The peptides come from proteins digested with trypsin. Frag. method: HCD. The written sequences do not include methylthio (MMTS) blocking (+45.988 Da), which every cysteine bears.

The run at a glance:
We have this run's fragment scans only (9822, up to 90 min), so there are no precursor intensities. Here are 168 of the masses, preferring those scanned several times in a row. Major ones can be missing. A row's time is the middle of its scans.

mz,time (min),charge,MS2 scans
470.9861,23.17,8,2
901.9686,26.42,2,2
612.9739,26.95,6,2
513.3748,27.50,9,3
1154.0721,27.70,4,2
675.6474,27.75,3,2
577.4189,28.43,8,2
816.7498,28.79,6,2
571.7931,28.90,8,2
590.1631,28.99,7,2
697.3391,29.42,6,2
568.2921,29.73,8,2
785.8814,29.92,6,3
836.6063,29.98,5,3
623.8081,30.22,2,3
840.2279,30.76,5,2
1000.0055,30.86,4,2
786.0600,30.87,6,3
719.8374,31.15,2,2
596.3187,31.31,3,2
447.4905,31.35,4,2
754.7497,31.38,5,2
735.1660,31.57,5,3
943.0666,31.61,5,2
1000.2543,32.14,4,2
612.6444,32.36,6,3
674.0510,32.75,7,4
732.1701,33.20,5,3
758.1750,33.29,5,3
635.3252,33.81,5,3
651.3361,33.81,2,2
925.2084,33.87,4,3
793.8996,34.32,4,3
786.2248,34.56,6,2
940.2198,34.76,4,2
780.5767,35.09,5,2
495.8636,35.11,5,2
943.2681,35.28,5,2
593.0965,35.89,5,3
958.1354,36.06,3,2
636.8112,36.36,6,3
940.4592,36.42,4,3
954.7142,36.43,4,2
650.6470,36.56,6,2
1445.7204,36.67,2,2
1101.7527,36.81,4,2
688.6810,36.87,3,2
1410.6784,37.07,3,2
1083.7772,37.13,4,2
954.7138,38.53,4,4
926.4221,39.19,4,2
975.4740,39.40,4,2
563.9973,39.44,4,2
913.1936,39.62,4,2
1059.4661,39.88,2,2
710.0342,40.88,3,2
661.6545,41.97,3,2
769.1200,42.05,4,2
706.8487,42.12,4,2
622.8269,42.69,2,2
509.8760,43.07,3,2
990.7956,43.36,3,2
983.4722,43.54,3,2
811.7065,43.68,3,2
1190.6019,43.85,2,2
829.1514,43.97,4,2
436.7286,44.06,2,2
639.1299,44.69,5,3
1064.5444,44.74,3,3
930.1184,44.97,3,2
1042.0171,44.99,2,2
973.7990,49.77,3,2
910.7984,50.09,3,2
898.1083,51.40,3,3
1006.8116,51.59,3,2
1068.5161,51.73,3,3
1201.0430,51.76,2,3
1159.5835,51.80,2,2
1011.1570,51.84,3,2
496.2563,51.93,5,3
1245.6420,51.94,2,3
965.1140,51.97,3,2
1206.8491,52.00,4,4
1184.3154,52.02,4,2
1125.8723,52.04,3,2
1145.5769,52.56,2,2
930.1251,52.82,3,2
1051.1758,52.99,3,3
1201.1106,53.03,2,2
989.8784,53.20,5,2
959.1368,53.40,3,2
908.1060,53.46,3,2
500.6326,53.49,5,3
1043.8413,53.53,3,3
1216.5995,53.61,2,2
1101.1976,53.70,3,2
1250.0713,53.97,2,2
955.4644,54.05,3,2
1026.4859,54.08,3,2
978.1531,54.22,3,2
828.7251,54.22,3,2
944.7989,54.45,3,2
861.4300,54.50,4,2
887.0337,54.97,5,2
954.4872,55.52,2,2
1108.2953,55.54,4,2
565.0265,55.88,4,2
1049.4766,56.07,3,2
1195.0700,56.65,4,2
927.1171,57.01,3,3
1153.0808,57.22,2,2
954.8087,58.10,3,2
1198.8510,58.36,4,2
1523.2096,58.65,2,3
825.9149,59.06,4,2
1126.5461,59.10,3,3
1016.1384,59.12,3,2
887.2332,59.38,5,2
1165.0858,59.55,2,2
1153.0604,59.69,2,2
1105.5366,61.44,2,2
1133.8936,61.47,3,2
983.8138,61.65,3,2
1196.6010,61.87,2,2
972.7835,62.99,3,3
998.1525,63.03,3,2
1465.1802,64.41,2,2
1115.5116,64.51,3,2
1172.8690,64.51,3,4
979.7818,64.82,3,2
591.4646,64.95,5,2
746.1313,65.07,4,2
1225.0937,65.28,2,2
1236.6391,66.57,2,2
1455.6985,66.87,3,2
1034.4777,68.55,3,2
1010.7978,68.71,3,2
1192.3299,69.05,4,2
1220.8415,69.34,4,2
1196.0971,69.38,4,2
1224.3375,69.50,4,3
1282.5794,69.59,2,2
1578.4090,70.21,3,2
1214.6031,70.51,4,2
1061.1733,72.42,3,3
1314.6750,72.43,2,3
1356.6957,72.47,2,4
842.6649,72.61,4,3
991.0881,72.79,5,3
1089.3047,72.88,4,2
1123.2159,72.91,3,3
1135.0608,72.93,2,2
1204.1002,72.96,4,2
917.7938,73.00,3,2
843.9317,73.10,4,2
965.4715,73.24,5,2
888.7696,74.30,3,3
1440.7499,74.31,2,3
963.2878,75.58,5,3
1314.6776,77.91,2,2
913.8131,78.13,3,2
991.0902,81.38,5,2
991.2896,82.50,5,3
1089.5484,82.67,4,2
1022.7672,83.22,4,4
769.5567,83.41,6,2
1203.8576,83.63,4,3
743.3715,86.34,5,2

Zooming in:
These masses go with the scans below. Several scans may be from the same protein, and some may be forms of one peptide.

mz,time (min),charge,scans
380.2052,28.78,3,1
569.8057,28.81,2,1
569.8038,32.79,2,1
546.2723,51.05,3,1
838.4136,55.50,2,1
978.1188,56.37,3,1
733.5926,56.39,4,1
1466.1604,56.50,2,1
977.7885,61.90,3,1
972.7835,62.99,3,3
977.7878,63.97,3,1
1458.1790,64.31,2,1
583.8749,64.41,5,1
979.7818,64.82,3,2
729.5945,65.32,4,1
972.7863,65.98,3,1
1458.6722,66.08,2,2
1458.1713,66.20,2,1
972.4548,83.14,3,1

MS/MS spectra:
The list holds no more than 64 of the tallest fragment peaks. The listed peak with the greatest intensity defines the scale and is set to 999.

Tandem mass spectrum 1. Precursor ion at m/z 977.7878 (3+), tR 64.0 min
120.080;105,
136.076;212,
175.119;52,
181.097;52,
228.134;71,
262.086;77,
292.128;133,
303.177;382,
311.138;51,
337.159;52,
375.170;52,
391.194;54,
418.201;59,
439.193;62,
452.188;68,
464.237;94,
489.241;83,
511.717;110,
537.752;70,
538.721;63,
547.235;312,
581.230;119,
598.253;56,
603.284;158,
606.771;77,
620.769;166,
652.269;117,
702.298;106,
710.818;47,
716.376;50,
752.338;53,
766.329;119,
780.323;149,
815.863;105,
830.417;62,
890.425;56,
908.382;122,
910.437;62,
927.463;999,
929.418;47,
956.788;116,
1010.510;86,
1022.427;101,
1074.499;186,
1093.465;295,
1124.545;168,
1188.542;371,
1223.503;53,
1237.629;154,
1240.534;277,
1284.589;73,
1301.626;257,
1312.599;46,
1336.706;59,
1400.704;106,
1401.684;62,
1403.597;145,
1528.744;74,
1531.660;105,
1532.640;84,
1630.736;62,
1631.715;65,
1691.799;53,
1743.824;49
Match: AQHDEAQQNAFYQVLNM[+15.9949]PNLNADQR
Assignment confidence: 99%
Peak labels:
y_8: 927.463
y_2: 303.177
y_10: 1188.542
b_10++: 547.235
b_10: 1093.465
b_11: 1240.534
y_11: 1301.626
imm Y: 136.076
y_9: 1074.499
y_10-CH4SO: 1124.545
b_11++: 620.769
y_5: 603.284
y_11-CH4SO: 1237.629
b_7: 780.323
b_12: 1403.597
int YQ: 292.128
b_8: 908.382
b_13++: 766.329
b_5: 581.230
b_6: 652.269
b_9++: 511.717
b_12++: 702.298
y_12: 1400.704
b_14++: 815.863
imm F: 120.080
b_13: 1531.660
b_9: 1022.427
y_8++: 464.237
y_4: 489.241
int NM[+15.9949]: 262.086
y_13: 1528.744
y_11-NH3: 1284.589
int QV: 228.134
y_9++: 537.752
b_4: 452.188
b_10-NH3++: 538.721
y_8-NH3: 910.437
y_7: 830.417
b_14: 1630.736
y_3: 418.201
int YQV: 391.194
b_11-NH3: 1223.503
y_14: 1691.799
int LNM[+15.9949]: 375.170
y_1: 175.119
b_3: 337.159
int FY: 311.138
y_6: 716.376
b_15: 1743.824
b_16++: 929.418

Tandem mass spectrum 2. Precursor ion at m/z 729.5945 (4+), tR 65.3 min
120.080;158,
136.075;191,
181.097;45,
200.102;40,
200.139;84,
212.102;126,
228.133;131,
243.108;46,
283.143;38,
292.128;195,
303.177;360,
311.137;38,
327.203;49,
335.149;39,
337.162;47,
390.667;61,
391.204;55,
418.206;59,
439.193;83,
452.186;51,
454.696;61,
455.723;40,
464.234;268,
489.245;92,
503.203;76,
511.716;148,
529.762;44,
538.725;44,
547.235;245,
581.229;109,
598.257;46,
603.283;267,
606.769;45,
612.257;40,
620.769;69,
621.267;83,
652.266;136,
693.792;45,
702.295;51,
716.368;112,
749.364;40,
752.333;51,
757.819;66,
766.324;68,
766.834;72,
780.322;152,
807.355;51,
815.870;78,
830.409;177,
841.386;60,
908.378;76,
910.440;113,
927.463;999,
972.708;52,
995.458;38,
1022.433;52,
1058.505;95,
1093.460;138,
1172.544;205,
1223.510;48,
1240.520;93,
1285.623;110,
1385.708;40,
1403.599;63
Against scan 1, the neutral mass is about 15.99 Da lighter. The peaks in common include that scan's y_2, y_3, y_4, y_5, y_6, y_7, y_8 and y_8++. Shifted by that mass, divided by the ion's charge: scan 1's y_9 to 1058.505, y_9++ to 529.762, y_10 to 1172.544, y_11 to 1285.623.
Match: AQHDEAQQNAFYQVLNMPNLNADQR
Assignment confidence: 99%
Peak labels:
y_8: 927.463
y_2: 303.177
y_8++: 464.234
y_5: 603.283
b_10++: 547.235
y_10: 1172.544
int YQ: 292.128
imm Y: 136.075
y_7: 830.409
imm F: 120.080
b_7: 780.322
b_9++: 511.716
b_10: 1093.460
b_6: 652.266
int QV: 228.133
int PN: 212.102
y_8-NH3: 910.440
y_6: 716.368
y_11: 1285.623
b_5: 581.229
y_9: 1058.505
b_11: 1240.520
y_4: 489.245
int QV-CO: 200.139
b_11++ isotope: 621.267
b_14++: 815.870
b_8: 908.378
b_9-NH3++: 503.203
b_11++: 620.769
b_13++: 766.324
b_13-NH3++: 757.819
b_12: 1403.599
b_7++: 390.667
b_8++: 454.696
y_3: 418.206
b_9: 1022.433
b_4: 452.186
b_14-NH3++: 807.355
a_7: 752.333
b_12++: 702.295
int VLN: 327.203
b_11-NH3: 1223.510
b_3: 337.162
int QN: 243.108
b_12-NH3++: 693.792
b_10-NH3++: 538.725
y_9++: 529.762
b_11-NH3++: 612.257
b_2: 200.102
y_8-NH3++: 455.723
int FY-CO: 283.143
int FY: 311.137

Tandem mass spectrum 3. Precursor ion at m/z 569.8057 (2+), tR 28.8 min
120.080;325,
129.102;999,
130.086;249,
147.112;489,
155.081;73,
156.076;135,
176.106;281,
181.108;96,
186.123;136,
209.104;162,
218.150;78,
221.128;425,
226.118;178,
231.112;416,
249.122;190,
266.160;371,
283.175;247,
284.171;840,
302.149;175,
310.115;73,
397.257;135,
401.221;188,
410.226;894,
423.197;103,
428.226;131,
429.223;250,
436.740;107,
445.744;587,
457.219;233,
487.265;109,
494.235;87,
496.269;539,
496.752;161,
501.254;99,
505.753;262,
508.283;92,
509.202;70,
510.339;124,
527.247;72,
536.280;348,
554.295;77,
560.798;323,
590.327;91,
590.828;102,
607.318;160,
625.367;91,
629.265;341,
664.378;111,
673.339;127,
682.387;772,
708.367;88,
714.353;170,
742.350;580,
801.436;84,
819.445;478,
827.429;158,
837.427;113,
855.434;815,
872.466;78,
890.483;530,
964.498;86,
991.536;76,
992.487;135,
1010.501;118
Match: FTAHGDIIHK
Assignment confidence: 99%
Peak labels:
y_1-H2O: 129.102
y_7++: 410.226
y_2: 284.171
b_8: 855.434
y_6: 682.387
y_8++: 445.744
b_7: 742.350
y_9++: 496.269
y_8: 890.483
y_1: 147.112
y_7: 819.445
a_2: 221.128
b_2-H2O: 231.112
y_2-H2O: 266.160
b_6: 629.265
imm F: 120.080
precursor-H2O++: 560.798
a_4: 429.223
y_1-NH3: 130.086
b_4: 457.219
b_2: 249.122
y_7-H2O++: 401.221
b_3-H2O: 302.149
a_7: 714.353
int AH: 209.104
b_9++: 496.752
y_3: 397.257
b_9: 992.487
y_4: 510.339
b_8-H2O: 837.427
y_6-H2O: 664.378
y_9-H2O++: 487.265
y_8-H2O++: 436.740
int HGDI: 423.197
int AH-CO: 181.108
y_5: 625.367
a_9: 964.498
y_7-H2O: 801.436
y_8-H2O: 872.466
y_9: 991.536
int HGD: 310.115

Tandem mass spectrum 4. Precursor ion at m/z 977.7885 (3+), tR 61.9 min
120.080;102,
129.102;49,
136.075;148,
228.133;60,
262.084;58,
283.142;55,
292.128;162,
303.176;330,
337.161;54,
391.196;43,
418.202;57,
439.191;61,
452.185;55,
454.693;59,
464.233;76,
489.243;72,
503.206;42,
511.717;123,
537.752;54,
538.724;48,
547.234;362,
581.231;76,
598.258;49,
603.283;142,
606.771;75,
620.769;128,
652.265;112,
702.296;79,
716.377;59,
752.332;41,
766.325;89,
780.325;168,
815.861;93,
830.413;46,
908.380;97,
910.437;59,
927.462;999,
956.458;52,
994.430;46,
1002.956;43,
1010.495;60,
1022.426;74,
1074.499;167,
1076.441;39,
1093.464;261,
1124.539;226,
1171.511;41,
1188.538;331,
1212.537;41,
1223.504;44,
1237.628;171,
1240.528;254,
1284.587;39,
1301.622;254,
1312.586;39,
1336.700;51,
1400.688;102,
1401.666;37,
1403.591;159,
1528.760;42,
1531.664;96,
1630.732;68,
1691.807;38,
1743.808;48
Same precursor as scan 1, but 2 min earlier. The peaks in common include scan 1's y_8++, y_9, y_9++, y_10, y_11, y_12, y_13 and y_14.
Match: AQHDEAQQNAFYQVLNM[+15.9949]PNLNADQR
Assignment confidence: 99%
Peak labels:
y_8: 927.462
b_10++: 547.234
y_10: 1188.538
y_2: 303.176
b_10: 1093.464
b_11: 1240.528
y_11: 1301.622
y_10-CH4SO: 1124.539
y_11-CH4SO: 1237.628
b_7: 780.325
y_9: 1074.499
int YQ: 292.128
b_12: 1403.591
imm Y: 136.075
y_5: 603.283
b_11++: 620.769
b_9++: 511.717
b_6: 652.265
imm F: 120.080
y_12: 1400.688
b_8: 908.380
b_13: 1531.664
b_14++: 815.861
b_13++: 766.325
b_12++: 702.296
b_5: 581.231
y_8++: 464.233
b_9: 1022.426
y_4: 489.243
b_14: 1630.732
y_9-CH4SO: 1010.495
int QV: 228.133
b_8++: 454.693
y_8-NH3: 910.437
int NM[+15.9949]: 262.084
y_3: 418.202
b_4: 452.185
y_9++: 537.752
b_3: 337.161
y_12-CH4SO: 1336.700
b_15: 1743.808
b_10-NH3++: 538.724
b_17-NH3++: 994.430
y_7: 830.413
b_11-NH3: 1223.504
int YQV: 391.196
b_17++: 1002.956
b_9-NH3++: 503.206
y_13: 1528.760
a_7: 752.332
a_11: 1212.537
y_10-NH3: 1171.511
b_10-NH3: 1076.441
y_11-NH3: 1284.587
y_14: 1691.807

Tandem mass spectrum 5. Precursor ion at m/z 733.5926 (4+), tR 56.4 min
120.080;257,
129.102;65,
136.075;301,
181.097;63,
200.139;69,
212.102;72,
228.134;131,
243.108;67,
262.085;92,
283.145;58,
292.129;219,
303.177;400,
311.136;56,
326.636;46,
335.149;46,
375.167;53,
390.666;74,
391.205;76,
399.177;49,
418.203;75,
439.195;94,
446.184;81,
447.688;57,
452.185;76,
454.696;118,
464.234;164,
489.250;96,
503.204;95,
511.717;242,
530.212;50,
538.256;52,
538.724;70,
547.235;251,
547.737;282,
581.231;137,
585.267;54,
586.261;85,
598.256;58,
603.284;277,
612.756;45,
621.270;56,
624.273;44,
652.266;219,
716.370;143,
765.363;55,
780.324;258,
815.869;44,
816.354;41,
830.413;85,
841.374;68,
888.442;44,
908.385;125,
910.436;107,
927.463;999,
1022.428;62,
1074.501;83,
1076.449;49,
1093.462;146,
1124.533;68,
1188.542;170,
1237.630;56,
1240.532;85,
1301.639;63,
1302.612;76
Same neutral mass as scan 1, at another charge, but 8 min earlier. The peaks in common include that scan's y_5, y_6, y_7, y_8, y_8++, y_9, y_10 and y_11.
Match: AQHDEAQQNAFYQVLNM[+15.9949]PNLNADQR
Assignment confidence: 99%
Peak labels:
y_8: 927.463
y_2: 303.177
imm Y: 136.075
b_10++ isotope: 547.737
y_5: 603.284
b_7: 780.324
imm F: 120.080
b_10++: 547.235
b_9++: 511.717
b_6: 652.266
int YQ: 292.129
y_10: 1188.542
y_8++: 464.234
b_10: 1093.462
y_6: 716.370
b_5: 581.231
int QV: 228.134
b_8: 908.385
b_8++: 454.696
y_8-NH3: 910.436
b_9-NH3++: 503.204
int FYQ: 439.195
int NM[+15.9949]: 262.085
y_7: 830.413
b_11: 1240.532
y_5-NH3: 586.261
y_9: 1074.501
b_8-NH3++: 446.184
b_4: 452.185
y_3: 418.203
b_7++: 390.666
int PN: 212.102
b_10-NH3++: 538.724
int QV-CO: 200.139
int QN: 243.108
y_11: 1301.639
b_9: 1022.428
int FY-CO: 283.145
y_11-CH4SO: 1237.630
int FY: 311.136
y_5-H2O: 585.267
int LNM[+15.9949]: 375.167
b_10-NH3: 1076.449
b_6++: 326.636
b_14++: 815.869
a_6: 624.273

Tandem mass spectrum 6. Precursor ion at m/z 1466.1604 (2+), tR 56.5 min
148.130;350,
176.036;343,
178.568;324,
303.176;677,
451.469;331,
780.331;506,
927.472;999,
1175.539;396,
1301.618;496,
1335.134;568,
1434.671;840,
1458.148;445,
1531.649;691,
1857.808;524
The same neutral mass as scan 5, in a different charge state and at about the same time. Shared peaks include scan 5's b_7, y_2, y_8 and y_11.
Match: AQHDEAQQNAFYQVLNM[+15.9949]PNLNADQR
Assignment confidence: 60%
Peak labels:
y_8: 927.472
b_13: 1531.649
y_2: 303.176
b_7: 780.331
y_11: 1301.618

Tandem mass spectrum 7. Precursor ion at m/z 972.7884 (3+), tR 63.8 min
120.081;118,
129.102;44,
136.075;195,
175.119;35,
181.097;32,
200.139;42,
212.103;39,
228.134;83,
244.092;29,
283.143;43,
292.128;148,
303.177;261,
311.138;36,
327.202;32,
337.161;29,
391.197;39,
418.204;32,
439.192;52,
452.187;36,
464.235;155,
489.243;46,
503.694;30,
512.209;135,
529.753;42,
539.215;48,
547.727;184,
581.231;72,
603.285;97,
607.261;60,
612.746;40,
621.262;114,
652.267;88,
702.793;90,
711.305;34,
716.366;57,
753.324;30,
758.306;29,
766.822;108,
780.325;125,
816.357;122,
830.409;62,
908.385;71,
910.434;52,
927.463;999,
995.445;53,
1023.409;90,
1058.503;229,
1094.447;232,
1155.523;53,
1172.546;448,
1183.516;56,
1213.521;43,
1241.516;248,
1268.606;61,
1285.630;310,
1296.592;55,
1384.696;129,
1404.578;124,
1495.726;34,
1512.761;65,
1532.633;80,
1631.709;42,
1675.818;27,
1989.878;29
Relative to scan 2, the neutral mass is about 0.99 Da heavier. The peaks in common include scan 2's y_6, y_7, y_8, y_8++, y_9, y_9++, y_10 and y_11. Moved by the same mass, divided by the ion's charge: that scan's b_9 to 1023.409, b_9++ to 512.209, b_10 to 1094.447, b_10++ to 547.727, b_11 to 1241.516.
Match: AQHDEAQQN[+0.9840]AFYQVLNMPNLNADQR
Assignment confidence: 98%
Peak labels:
y_8: 927.463
y_10: 1172.546
y_11: 1285.630
y_2: 303.177
b_11: 1241.516
b_10: 1094.447
y_9: 1058.503
imm Y: 136.075
b_10++: 547.727
y_8++: 464.235
int YQ: 292.128
b_9++: 512.209
y_12: 1384.696
b_7: 780.325
b_12: 1404.578
b_14++: 816.357
imm F: 120.081
b_11++: 621.262
b_13++: 766.822
y_5: 603.285
b_9: 1023.409
b_12++: 702.793
b_6: 652.267
int QV: 228.134
b_13: 1532.633
b_5: 581.231
b_8: 908.385
y_13: 1512.761
y_7: 830.409
y_11-NH3: 1268.606
y_6: 716.366
b_17++: 995.445
y_10-NH3: 1155.523
y_8-NH3: 910.434
b_10-NH3++: 539.215
y_4: 489.243
a_11: 1213.521
int FY-CO: 283.143
y_9++: 529.753
int QV-CO: 200.139
b_14: 1631.709
b_11-NH3++: 612.746
int YQV: 391.197
int PN: 212.103
b_4: 452.187
int FY: 311.138
y_1: 175.119
y_13-NH3: 1495.726
y_3: 418.204
int VLN: 327.202
b_9-NH3++: 503.694
b_13-NH3++: 758.306
int QN[+0.9840]: 244.092
b_3: 337.161
b_17: 1989.878
y_14: 1675.818

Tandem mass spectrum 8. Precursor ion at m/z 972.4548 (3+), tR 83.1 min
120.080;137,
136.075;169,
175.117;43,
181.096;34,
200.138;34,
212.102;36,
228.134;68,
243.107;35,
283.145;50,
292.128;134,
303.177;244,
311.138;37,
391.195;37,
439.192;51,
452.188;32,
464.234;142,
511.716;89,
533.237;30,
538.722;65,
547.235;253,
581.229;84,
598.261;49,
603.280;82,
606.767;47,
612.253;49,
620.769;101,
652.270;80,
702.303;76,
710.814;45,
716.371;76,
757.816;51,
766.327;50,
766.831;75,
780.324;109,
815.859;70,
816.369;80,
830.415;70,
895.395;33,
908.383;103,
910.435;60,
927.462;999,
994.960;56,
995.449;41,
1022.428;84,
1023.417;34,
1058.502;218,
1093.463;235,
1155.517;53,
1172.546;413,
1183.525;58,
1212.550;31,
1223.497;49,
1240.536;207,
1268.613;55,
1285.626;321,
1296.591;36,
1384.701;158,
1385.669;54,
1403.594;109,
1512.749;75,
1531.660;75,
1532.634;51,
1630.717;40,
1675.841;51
The same neutral mass as scan 2, at another charge, but 18 min later. Shared peaks include scan 2's y_5, y_6, y_7, y_8, y_8++, y_9, y_10 and y_11.
Match: AQHDEAQQNAFYQVLNMPNLNADQR
Assignment confidence: 99%
Peak labels:
y_8: 927.462
y_10: 1172.546
y_11: 1285.626
b_10++: 547.235
y_2: 303.177
b_10: 1093.463
y_9: 1058.502
b_11: 1240.536
imm Y: 136.075
y_12: 1384.701
y_8++: 464.234
imm F: 120.080
int YQ: 292.128
b_12: 1403.594
b_7: 780.324
b_8: 908.383
b_11++: 620.769
b_9++: 511.716
b_9: 1022.428
b_5: 581.229
y_5: 603.280
b_6: 652.270
y_6: 716.371
b_12++: 702.303
y_13: 1512.749
b_13: 1531.660
b_13++ isotope: 766.831
b_14++: 815.859
y_7: 830.415
int QV: 228.134
b_10-NH3++: 538.722
y_8-NH3: 910.435
b_17++: 994.960
y_11-NH3: 1268.613
y_10-NH3: 1155.517
b_13-NH3++: 757.816
int FY-CO: 283.145
b_13++: 766.327
b_11-NH3++: 612.253
b_11-NH3: 1223.497
y_1: 175.117
b_14: 1630.717
int YQV: 391.195
int FY: 311.138
int PN: 212.102
int QN: 243.107
int QV-CO: 200.138
b_4: 452.188

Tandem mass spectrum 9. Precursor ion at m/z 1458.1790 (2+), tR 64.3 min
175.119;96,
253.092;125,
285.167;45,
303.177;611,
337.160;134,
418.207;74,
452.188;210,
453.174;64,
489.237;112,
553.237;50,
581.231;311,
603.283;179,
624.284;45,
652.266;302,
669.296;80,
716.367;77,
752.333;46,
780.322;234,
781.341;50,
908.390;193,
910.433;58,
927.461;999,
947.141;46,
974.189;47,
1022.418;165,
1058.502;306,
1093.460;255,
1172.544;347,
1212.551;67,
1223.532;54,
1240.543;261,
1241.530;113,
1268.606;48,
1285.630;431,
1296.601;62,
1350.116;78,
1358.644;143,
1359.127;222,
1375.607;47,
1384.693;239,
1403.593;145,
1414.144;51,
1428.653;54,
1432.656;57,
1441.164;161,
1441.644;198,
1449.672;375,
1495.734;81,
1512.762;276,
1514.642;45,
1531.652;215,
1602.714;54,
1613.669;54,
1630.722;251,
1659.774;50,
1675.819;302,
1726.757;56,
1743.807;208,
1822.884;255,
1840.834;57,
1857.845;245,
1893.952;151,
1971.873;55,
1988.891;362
Same neutral mass as scan 8, in a different charge state, but 19 min earlier. The peaks in common include scan 8's y_5, y_6, y_8, y_9, y_10, y_11, y_12 and y_13.
Match: AQHDEAQQNAFYQVLNMPNLNADQR
Assignment confidence: 99%
Peak labels:
y_8: 927.461
y_2: 303.177
y_11: 1285.630
precursor-NH3++: 1449.672
b_17: 1988.891
y_10: 1172.544
b_5: 581.231
y_9: 1058.502
y_14: 1675.819
b_6: 652.266
y_13: 1512.762
b_11: 1240.543
b_10: 1093.460
y_15: 1822.884
b_14: 1630.722
b_16: 1857.845
y_12: 1384.693
b_7: 780.322
b_13: 1531.652
b_4: 452.188
b_15: 1743.807
b_8: 908.390
y_5: 603.283
b_9: 1022.418
b_12: 1403.593
b_3: 337.160
int HD: 253.092
y_4: 489.237
y_1: 175.119
y_13-NH3: 1495.734
y_23-NH3++: 1350.116
y_6: 716.367
y_3: 418.207
int HDEA: 453.174
y_8-NH3: 910.433
b_16-NH3: 1840.834
b_17-NH3: 1971.873
y_24-NH3++: 1414.144
a_5: 553.237
y_11-NH3: 1268.606
a_12: 1375.607
a_7: 752.333
y_2-H2O: 285.167

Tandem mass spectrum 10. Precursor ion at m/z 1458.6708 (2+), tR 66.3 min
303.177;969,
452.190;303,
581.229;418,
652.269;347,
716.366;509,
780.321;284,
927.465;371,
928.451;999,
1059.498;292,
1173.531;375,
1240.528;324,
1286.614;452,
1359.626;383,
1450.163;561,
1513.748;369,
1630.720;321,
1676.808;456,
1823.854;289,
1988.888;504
Same neutral mass as scan 7, at another charge, but 3 min later. A modification may sit on another residue here, which would move the fragments between the two sites. Shared peaks include that scan's b_4, b_5, b_6, b_7, y_2 and y_6.
Match: AQHDEAQQNAFYQVLNMPN[+0.9840]LNADQR
Assignment confidence: 98%
Peak labels:
y_8: 928.451
y_2: 303.177
precursor-NH3++: 1450.163
y_6: 716.366
b_17: 1988.888
y_14: 1676.808
y_11: 1286.614
b_5: 581.229
y_10: 1173.531
y_13: 1513.748
b_6: 652.269
b_11: 1240.528
b_14: 1630.720
b_4: 452.190
y_9: 1059.498
y_15: 1823.854
b_7: 780.321

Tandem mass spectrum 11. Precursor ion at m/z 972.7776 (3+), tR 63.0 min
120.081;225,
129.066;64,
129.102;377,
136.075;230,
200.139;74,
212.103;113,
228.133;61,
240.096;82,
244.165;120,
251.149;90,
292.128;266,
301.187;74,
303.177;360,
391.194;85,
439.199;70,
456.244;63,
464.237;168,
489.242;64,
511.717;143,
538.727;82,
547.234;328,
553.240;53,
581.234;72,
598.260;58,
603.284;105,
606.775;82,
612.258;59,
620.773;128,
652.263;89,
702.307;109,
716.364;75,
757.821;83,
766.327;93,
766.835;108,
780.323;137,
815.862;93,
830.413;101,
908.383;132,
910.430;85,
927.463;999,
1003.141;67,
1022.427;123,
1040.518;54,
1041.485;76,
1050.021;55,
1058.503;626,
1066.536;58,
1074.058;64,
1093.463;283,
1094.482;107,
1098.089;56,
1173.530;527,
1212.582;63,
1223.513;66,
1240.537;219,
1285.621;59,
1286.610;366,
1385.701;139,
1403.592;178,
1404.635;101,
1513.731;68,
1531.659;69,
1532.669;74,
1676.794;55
The same neutral mass as scan 10, in a different charge state, but 3 min earlier. A modification may sit on another residue here, which would move the fragments between the two sites. Recurring here: that scan's b_7, b_11, y_2, y_6, y_10, y_11, y_13 and y_14.
Match: AQHDEAQQNAFYQVLN[+0.9840]MPNLNADQR
Assignment confidence: 99%
Peak labels:
y_8: 927.463
y_9: 1058.503
y_10: 1173.530
y_11: 1286.610
y_2: 303.177
b_10++: 547.234
b_10: 1093.463
int YQ: 292.128
imm Y: 136.075
imm F: 120.081
b_11: 1240.537
b_12: 1403.592
y_8++: 464.237
b_9++: 511.717
y_12: 1385.701
b_7: 780.323
b_8: 908.383
b_11++: 620.773
b_9: 1022.427
int PN: 212.103
b_12++: 702.307
b_13++ isotope: 766.835
y_5: 603.284
y_7: 830.413
b_13++: 766.327
b_14++: 815.862
b_6: 652.263
int YQV: 391.194
y_8-NH3: 910.430
b_13-NH3++: 757.821
b_10-NH3++: 538.727
y_9-NH3: 1041.485
y_6: 716.364
b_13 isotope: 1532.669
int QV-CO: 200.139
b_5: 581.234
int FYQ: 439.199
b_13: 1531.659
y_13: 1513.731
b_11-NH3: 1223.513
y_4: 489.242
int QVLN[+0.9840]: 456.244
int QV: 228.133
b_11-NH3++: 612.258
y_14: 1676.794

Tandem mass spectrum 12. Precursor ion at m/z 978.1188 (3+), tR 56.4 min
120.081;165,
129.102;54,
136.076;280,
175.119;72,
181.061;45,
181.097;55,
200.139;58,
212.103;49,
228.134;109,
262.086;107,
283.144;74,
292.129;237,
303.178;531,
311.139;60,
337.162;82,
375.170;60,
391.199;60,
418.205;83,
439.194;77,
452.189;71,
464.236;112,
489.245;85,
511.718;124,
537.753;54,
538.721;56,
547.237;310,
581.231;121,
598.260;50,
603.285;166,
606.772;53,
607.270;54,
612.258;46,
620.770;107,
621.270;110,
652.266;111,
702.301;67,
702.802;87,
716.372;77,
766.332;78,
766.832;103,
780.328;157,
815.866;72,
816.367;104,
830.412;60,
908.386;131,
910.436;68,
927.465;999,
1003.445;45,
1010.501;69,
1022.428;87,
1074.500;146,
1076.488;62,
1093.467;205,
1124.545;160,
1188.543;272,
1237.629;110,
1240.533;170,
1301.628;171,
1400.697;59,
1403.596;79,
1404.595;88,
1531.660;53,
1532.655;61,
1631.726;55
Match: AQHDEAQQNAFYQVLNM[+15.9949]PNLNADQR via the M+1 peak
Assignment confidence: 90%
Peak labels:
y_8: 927.465
y_2: 303.178
b_10++: 547.237
imm Y: 136.076
y_10: 1188.543
int YQ: 292.129
b_10: 1093.467
y_11: 1301.628
b_11: 1240.533
y_5: 603.285
imm F: 120.081
y_10-CH4SO: 1124.545
b_7: 780.328
y_9: 1074.500
b_8: 908.386
b_9++: 511.718
b_5: 581.231
y_8++: 464.236
b_6: 652.266
y_11-CH4SO: 1237.629
b_11++ isotope: 621.270
int QV: 228.134
b_11++: 620.770
int NM[+15.9949]: 262.086
b_14++ isotope: 816.367
b_13++ isotope: 766.832
b_12 isotope: 1404.595
b_12++ isotope: 702.802
b_9: 1022.428
y_4: 489.245
y_3: 418.205
b_3: 337.162
b_12: 1403.596
b_13++: 766.332
y_6: 716.372
int FY-CO: 283.144
b_14++: 815.866
y_1: 175.119
b_4: 452.189
y_9-CH4SO: 1010.501
y_8-NH3: 910.436
b_12++: 702.301
b_13 isotope: 1532.655
int YQV: 391.199
int LNM[+15.9949]: 375.170
y_7: 830.412
int FY: 311.139
y_12: 1400.697
int QV-CO: 200.139
b_10-NH3++: 538.721
y_9++: 537.753
b_13: 1531.660
int PN: 212.103
b_11-NH3++: 612.258

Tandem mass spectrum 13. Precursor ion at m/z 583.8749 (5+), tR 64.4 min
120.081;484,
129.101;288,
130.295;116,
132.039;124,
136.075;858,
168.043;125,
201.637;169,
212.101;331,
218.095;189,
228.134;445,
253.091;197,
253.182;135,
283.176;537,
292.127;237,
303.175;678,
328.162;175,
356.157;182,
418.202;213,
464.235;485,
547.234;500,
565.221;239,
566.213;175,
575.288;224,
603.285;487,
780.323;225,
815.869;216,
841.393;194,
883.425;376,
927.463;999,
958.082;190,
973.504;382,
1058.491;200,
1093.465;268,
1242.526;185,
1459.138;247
Same neutral mass as scan 8, at another charge, but 19 min earlier. The peaks in common include that scan's b_10, b_10++, b_14++, y_2, y_5, y_8, y_8++ and y_9.
Match: AQHDEAQQNAFYQVLNMPNLNADQR
Assignment confidence: 90%
Peak labels:
y_8: 927.463
imm Y: 136.075
y_2: 303.175
b_10++: 547.234
y_5: 603.285
y_8++: 464.235
imm F: 120.081
int QV: 228.134
int PN: 212.101
b_10: 1093.465
int YQ: 292.127
b_7: 780.323
b_14++: 815.869
y_3: 418.202
y_9: 1058.491
int HD: 253.091
int AQQ: 328.162

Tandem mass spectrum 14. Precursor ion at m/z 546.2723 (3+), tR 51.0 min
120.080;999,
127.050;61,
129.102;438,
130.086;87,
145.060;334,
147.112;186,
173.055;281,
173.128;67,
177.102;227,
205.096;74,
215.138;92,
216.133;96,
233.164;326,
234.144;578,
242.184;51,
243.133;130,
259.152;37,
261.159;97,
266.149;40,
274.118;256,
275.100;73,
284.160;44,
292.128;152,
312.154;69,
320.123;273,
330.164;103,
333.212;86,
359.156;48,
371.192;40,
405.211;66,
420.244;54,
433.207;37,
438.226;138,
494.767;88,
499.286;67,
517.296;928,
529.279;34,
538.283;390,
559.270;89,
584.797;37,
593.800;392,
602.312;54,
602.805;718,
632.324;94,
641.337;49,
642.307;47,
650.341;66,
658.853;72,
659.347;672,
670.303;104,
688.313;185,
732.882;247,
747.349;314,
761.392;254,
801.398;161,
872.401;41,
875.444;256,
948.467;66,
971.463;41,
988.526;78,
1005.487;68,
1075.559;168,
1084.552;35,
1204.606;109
Match: N[+0.9840]GFIQ[+0.9840]SLKDDPSVSK
Assignment confidence: 99%
Peak labels:
imm F: 120.080
y_5: 517.296
y_11++: 602.805
y_12++: 659.347
y_2: 234.144
y_1-H2O: 129.102
y_11-H2O++: 593.800
y_10++: 538.283
a_2: 145.060
int FI-CO: 233.164
y_7: 747.349
b_2: 173.055
b_3: 320.123
y_8: 875.444
y_14++: 761.392
y_13++: 732.882
int GF-CO: 177.102
y_1: 147.112
y_10: 1075.559
a_3: 292.128
y_8++: 438.226
int IQ[+0.9840]: 243.133
y_11: 1204.606
int IQ[+0.9840]S: 330.164
int FI: 261.159
y_2-H2O: 216.133
y_6: 632.324
int IQ[+0.9840]-CO: 215.138
y_9++: 494.767
y_1-NH3: 130.086
y_3: 333.212
y_9: 988.526
int GF: 205.096
int IQ[+0.9840]S-H2O: 312.154
b_9: 1005.487
y_5-H2O: 499.286
a_4: 405.211
y_12-H2O++: 650.341
y_4: 420.244
int LK: 242.184
int KDD: 359.156
int PSV: 284.160
int PSV-H2O: 266.149
int PSVS: 371.192
b_4: 433.207
y_5++: 259.152
y_10-H2O++: 529.279

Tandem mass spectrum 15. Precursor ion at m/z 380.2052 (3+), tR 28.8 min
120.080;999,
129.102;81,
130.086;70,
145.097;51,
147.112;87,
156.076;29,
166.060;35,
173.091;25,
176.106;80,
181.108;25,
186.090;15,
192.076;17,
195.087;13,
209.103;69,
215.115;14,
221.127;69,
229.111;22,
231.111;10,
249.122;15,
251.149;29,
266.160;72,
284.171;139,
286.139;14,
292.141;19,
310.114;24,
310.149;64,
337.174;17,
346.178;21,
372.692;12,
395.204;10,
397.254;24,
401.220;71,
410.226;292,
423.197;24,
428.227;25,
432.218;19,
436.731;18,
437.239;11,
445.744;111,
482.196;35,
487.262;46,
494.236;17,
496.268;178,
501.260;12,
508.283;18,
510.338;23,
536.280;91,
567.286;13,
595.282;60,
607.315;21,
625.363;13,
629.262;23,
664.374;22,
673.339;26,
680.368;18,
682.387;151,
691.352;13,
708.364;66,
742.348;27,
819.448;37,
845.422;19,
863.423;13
Same neutral mass as scan 3, in a different charge state and at about the same time. The peaks in common include scan 3's y_3, y_4, y_5, y_6, y_7, y_7++, y_8++ and y_9++.
Match: FTAHGDIIHK
Assignment confidence: 99%
Peak labels:
imm F: 120.080
y_7++: 410.226
y_9++: 496.268
y_6: 682.387
y_2: 284.171
y_8++: 445.744
y_1: 147.112
y_1-H2O: 129.102
y_2-H2O: 266.160
y_7-H2O++: 401.220
y_1-NH3: 130.086
int AH: 209.103
a_2: 221.127
int TAH: 310.149
int TA-CO: 145.097
y_9-H2O++: 487.262
y_7: 819.448
int IH: 251.149
b_7: 742.348
int AH-CO: 181.108
int TA: 173.091
int HGDI: 423.197
y_3: 397.254
int HGD: 310.114
b_6: 629.262
y_4: 510.338
b_4++: 229.111
y_6-H2O: 664.374
int TAH-H2O: 292.141
b_2: 249.122
int GDI: 286.139
y_5: 625.363
int HG: 195.087
b_2-H2O: 231.111

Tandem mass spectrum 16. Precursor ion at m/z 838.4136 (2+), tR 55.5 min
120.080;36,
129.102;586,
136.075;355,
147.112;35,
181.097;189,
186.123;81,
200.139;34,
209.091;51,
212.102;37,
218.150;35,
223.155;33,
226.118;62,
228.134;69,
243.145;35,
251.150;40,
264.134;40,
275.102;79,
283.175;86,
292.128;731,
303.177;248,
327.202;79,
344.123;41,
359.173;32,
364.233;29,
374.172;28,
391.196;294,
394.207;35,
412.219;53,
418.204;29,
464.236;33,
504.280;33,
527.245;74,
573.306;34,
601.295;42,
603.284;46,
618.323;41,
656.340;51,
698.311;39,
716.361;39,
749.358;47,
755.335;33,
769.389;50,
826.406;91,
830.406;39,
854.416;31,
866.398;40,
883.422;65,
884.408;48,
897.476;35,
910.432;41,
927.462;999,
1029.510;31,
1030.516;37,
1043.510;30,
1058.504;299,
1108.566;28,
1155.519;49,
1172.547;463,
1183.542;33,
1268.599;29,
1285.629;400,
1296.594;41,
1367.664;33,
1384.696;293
Against scan 13, the neutral mass is about 1239.53 Da lighter. The peaks in common include that scan's y_2, y_3, y_5, y_8, y_8++ and y_9.
Match: YQVLNMPNLNADQR
Assignment confidence: 99%
Peak labels:
y_8: 927.462
b_2: 292.128
y_10: 1172.547
y_11: 1285.629
imm Y: 136.075
y_9: 1058.504
b_3: 391.196
y_12: 1384.696
y_2: 303.177
b_2-NH3: 275.102
int VLN: 327.202
int QV: 228.134
y_10-NH3: 1155.519
b_6: 749.358
y_5: 603.284
b_5-NH3: 601.295
y_8-NH3: 910.432
b_5: 618.323
a_2: 264.134
y_6: 716.361
y_7: 830.406
int PN: 212.102
int QV-CO: 200.139
b_4: 504.280
y_8++: 464.236
y_12-NH3: 1367.664
int LNM: 359.173
y_3: 418.204
y_11-NH3: 1268.599
b_3-NH3: 374.172

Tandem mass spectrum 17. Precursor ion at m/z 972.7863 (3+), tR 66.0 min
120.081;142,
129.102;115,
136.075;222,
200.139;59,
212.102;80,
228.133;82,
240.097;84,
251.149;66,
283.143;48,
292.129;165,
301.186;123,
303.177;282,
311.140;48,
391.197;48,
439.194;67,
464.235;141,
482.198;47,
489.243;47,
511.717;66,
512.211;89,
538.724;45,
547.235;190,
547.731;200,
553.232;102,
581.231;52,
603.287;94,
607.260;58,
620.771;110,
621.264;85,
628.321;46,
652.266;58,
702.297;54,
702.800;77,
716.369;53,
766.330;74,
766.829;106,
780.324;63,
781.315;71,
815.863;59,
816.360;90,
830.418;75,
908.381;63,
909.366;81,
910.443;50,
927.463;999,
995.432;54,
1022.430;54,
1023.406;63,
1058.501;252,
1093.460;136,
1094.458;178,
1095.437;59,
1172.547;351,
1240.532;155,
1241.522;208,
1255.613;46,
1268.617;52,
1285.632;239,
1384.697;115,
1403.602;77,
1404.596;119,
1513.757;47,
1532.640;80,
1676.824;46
Same precursor as scan 7, but 2 min later. A modification may sit on another residue here, which would move the fragments between the two sites. Recurring here: that scan's y_6, y_7, y_8, y_8++, y_9, y_10, y_11 and y_12.
Match: AQHDEAQQNAFYQ[+0.9840]VLNMPNLNADQR
Assignment confidence: 75%
Also possible: AQHDEAQQNAFYQVLNMPNLNADQR via the M+1 peak, 10%; AQHDEAQ[+0.9840]QNAFYQVLNMPNLNADQR, 5%; AQHDEAQQN[+0.9840]AFYQVLNMPNLNADQR, 5%
Peak labels, taking the likeliest candidate:
y_8: 927.463
y_10: 1172.547
y_2: 303.177
y_9: 1058.501
y_11: 1285.632
imm Y: 136.075
b_10++: 547.235
b_10 isotope: 1094.458
b_11: 1240.532
imm F: 120.081
y_8++: 464.235
b_10: 1093.460
b_12 isotope: 1404.596
y_12: 1384.697
b_11++: 620.771
b_13++: 766.829
a_5: 553.232
y_5: 603.287
b_14++: 816.360
int LN: 228.133
int PN: 212.102
b_13: 1532.640
b_12++ isotope: 702.800
b_12: 1403.602
y_7: 830.418
b_9++: 511.717
b_8: 908.381
b_7: 780.324
int LN-CO: 200.139
b_6: 652.266
b_12++: 702.297
b_17++: 995.432
b_9: 1022.430
y_6: 716.369
y_11-NH3: 1268.617
b_5: 581.231
y_8-NH3: 910.443
int FY: 311.140
int FY-CO: 283.143
y_4: 489.243
y_13: 1513.757
y_14: 1676.824
b_10-NH3++: 538.724

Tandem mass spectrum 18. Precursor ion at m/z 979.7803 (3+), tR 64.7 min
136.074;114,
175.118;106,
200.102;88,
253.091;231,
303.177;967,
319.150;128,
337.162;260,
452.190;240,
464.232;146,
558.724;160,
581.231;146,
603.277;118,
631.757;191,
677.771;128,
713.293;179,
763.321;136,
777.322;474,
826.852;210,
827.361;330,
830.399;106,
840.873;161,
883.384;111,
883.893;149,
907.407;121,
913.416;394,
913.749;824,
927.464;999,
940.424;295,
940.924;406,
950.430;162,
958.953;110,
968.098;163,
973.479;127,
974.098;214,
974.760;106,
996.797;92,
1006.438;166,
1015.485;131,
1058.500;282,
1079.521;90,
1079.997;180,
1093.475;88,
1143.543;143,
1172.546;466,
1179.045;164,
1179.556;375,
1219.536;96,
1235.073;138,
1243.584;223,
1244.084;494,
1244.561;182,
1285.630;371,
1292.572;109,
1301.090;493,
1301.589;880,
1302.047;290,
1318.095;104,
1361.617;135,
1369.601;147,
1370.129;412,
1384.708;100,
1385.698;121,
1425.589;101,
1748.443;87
Match: none found

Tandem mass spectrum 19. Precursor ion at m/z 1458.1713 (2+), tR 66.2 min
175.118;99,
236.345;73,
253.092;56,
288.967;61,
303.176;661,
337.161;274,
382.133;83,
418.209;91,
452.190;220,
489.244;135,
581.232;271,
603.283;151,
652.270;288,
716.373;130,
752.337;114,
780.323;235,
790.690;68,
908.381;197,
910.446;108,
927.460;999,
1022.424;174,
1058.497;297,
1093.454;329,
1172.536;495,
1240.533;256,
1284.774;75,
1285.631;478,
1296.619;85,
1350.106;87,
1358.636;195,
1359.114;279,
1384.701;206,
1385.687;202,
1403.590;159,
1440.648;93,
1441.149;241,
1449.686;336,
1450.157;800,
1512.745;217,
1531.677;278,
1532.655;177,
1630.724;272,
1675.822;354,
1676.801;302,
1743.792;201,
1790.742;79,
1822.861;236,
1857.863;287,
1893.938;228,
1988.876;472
Same neutral mass as scan 13, at another charge, but 2 min later. Shared peaks include that scan's b_7, b_10, y_2, y_3, y_5, y_8 and y_9.
Match: AQHDEAQQNAFYQVLNMPNLNADQR
Assignment confidence: 99%
Peak labels:
y_8: 927.460
y_2: 303.176
y_10: 1172.536
y_11: 1285.631
b_17: 1988.876
y_14: 1675.822
precursor-NH3++: 1449.686
b_10: 1093.454
y_9: 1058.497
b_6: 652.270
b_16: 1857.863
b_13: 1531.677
b_3: 337.161
b_14: 1630.724
b_5: 581.232
b_11: 1240.533
y_15: 1822.861
b_7: 780.323
y_16: 1893.938
b_4: 452.190
y_13: 1512.745
y_12: 1384.701
b_15: 1743.792
b_8: 908.381
y_23++: 1358.636
b_9: 1022.424
b_12: 1403.590
y_5: 603.283
y_4: 489.244
y_6: 716.373
y_8-NH3: 910.446
y_1: 175.118
y_3: 418.209
y_23-NH3++: 1350.106
int HDE: 382.133
int HD: 253.092

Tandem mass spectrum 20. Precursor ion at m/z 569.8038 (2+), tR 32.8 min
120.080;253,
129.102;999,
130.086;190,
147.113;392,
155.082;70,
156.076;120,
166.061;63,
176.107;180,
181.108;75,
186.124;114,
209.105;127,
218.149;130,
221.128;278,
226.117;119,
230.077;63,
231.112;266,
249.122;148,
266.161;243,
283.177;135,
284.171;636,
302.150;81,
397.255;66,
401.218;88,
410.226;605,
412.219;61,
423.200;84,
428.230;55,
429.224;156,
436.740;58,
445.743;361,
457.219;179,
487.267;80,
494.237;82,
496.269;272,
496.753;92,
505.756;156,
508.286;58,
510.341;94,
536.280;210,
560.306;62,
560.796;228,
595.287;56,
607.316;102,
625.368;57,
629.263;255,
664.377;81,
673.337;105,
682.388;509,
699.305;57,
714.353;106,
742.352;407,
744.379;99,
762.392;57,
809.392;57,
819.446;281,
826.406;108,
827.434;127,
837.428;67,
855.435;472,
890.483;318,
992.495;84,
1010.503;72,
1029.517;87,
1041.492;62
The same neutral mass as scan 15, at another charge, but 4 min later. The peaks in common include that scan's y_3, y_4, y_5, y_6, y_7, y_7++, y_8++ and y_9++.
Match: FTAHGDIIHK
Assignment confidence: 99%
Peak labels:
y_1-H2O: 129.102
y_2: 284.171
y_7++: 410.226
y_6: 682.388
b_8: 855.435
b_7: 742.352
y_1: 147.113
y_8++: 445.743
y_8: 890.483
y_7: 819.446
a_2: 221.128
y_9++: 496.269
b_2-H2O: 231.112
b_6: 629.263
imm F: 120.080
y_2-H2O: 266.161
precursor-H2O++: 560.796
y_1-NH3: 130.086
b_4: 457.219
a_4: 429.224
b_2: 249.122
int AH: 209.105
a_8: 827.434
a_7: 714.353
y_4: 510.341
b_9++: 496.753
y_7-H2O++: 401.218
int HGDI: 423.200
b_9: 992.495
b_3-H2O: 302.150
y_6-H2O: 664.377
y_9-H2O++: 487.267
int AH-CO: 181.108
b_8-H2O: 837.428
y_3: 397.255
y_8-H2O++: 436.740
y_5: 625.368

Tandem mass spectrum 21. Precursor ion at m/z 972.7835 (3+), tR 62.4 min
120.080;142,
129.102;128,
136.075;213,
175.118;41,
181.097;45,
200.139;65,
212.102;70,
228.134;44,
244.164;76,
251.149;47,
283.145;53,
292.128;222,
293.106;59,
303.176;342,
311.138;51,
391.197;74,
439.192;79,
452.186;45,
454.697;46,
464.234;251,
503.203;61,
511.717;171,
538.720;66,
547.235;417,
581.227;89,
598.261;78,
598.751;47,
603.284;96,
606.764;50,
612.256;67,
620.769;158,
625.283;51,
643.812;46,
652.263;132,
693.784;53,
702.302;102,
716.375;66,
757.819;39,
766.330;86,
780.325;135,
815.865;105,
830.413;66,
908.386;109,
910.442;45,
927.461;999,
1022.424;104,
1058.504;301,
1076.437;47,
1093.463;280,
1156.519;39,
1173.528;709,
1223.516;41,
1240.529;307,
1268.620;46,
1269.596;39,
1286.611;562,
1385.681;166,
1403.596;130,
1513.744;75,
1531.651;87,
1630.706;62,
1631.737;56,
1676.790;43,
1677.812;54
Same neutral mass as scan 10, in a different charge state, but 4 min earlier. A modification may sit on another residue here, which would move the fragments between the two sites. Shared peaks include that scan's b_7, b_11, b_14, y_2, y_10, y_11, y_13 and y_14.
Match: AQHDEAQQNAFYQVLN[+0.9840]MPNLNADQR
Assignment confidence: 99%
Peak labels:
y_8: 927.461
y_10: 1173.528
y_11: 1286.611
b_10++: 547.235
y_2: 303.176
b_11: 1240.529
y_9: 1058.504
b_10: 1093.463
y_8++: 464.234
int YQ: 292.128
imm Y: 136.075
b_9++: 511.717
y_12: 1385.681
b_11++: 620.769
imm F: 120.080
b_7: 780.325
b_6: 652.263
b_12: 1403.596
b_8: 908.386
b_14++: 815.865
b_9: 1022.424
b_12++: 702.302
y_5: 603.284
b_5: 581.227
b_13: 1531.651
b_13++: 766.330
y_13: 1513.744
int YQV: 391.197
int PN: 212.102
b_11-NH3++: 612.256
y_7: 830.413
b_10-NH3++: 538.720
int QV-CO: 200.139
b_14: 1630.706
b_9-NH3++: 503.203
b_12-NH3++: 693.784
int FY-CO: 283.145
int FY: 311.138
b_10-NH3: 1076.437
y_11++: 643.812
b_8++: 454.697
b_4: 452.186
y_8-NH3: 910.442
int QV: 228.134
y_14: 1676.790
b_11-NH3: 1223.516
y_1: 175.118
b_13-NH3++: 757.819
y_11-NH3: 1269.596

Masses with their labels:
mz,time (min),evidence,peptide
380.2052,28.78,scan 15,FTAHGDIIHK
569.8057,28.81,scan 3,FTAHGDIIHK
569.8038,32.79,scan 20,FTAHGDIIHK
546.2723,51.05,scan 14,N[+0.9840]GFIQ[+0.9840]SLKDDPSVSK
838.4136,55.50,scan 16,YQVLNMPNLNADQR
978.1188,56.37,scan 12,AQHDEAQQNAFYQVLNM[+15.9949]PNLNADQR via the M+1 peak
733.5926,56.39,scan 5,AQHDEAQQNAFYQVLNM[+15.9949]PNLNADQR
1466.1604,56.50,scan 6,AQHDEAQQNAFYQVLNM[+15.9949]PNLNADQR (uncertain)
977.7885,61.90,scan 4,AQHDEAQQNAFYQVLNM[+15.9949]PNLNADQR
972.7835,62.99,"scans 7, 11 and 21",AQHDEAQQNAFYQVLN[+0.9840]MPNLNADQR
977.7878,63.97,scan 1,AQHDEAQQNAFYQVLNM[+15.9949]PNLNADQR
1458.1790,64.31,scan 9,AQHDEAQQNAFYQVLNMPNLNADQR
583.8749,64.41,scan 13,AQHDEAQQNAFYQVLNMPNLNADQR
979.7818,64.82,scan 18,no label
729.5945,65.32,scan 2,AQHDEAQQNAFYQVLNMPNLNADQR
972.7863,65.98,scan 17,AQHDEAQQNAFYQ[+0.9840]VLNMPNLNADQR (modification uncertain)
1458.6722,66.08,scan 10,AQHDEAQQNAFYQVLNMPN[+0.9840]LNADQR
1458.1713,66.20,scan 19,AQHDEAQQNAFYQVLNMPNLNADQR
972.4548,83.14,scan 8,AQHDEAQQNAFYQVLNMPNLNADQR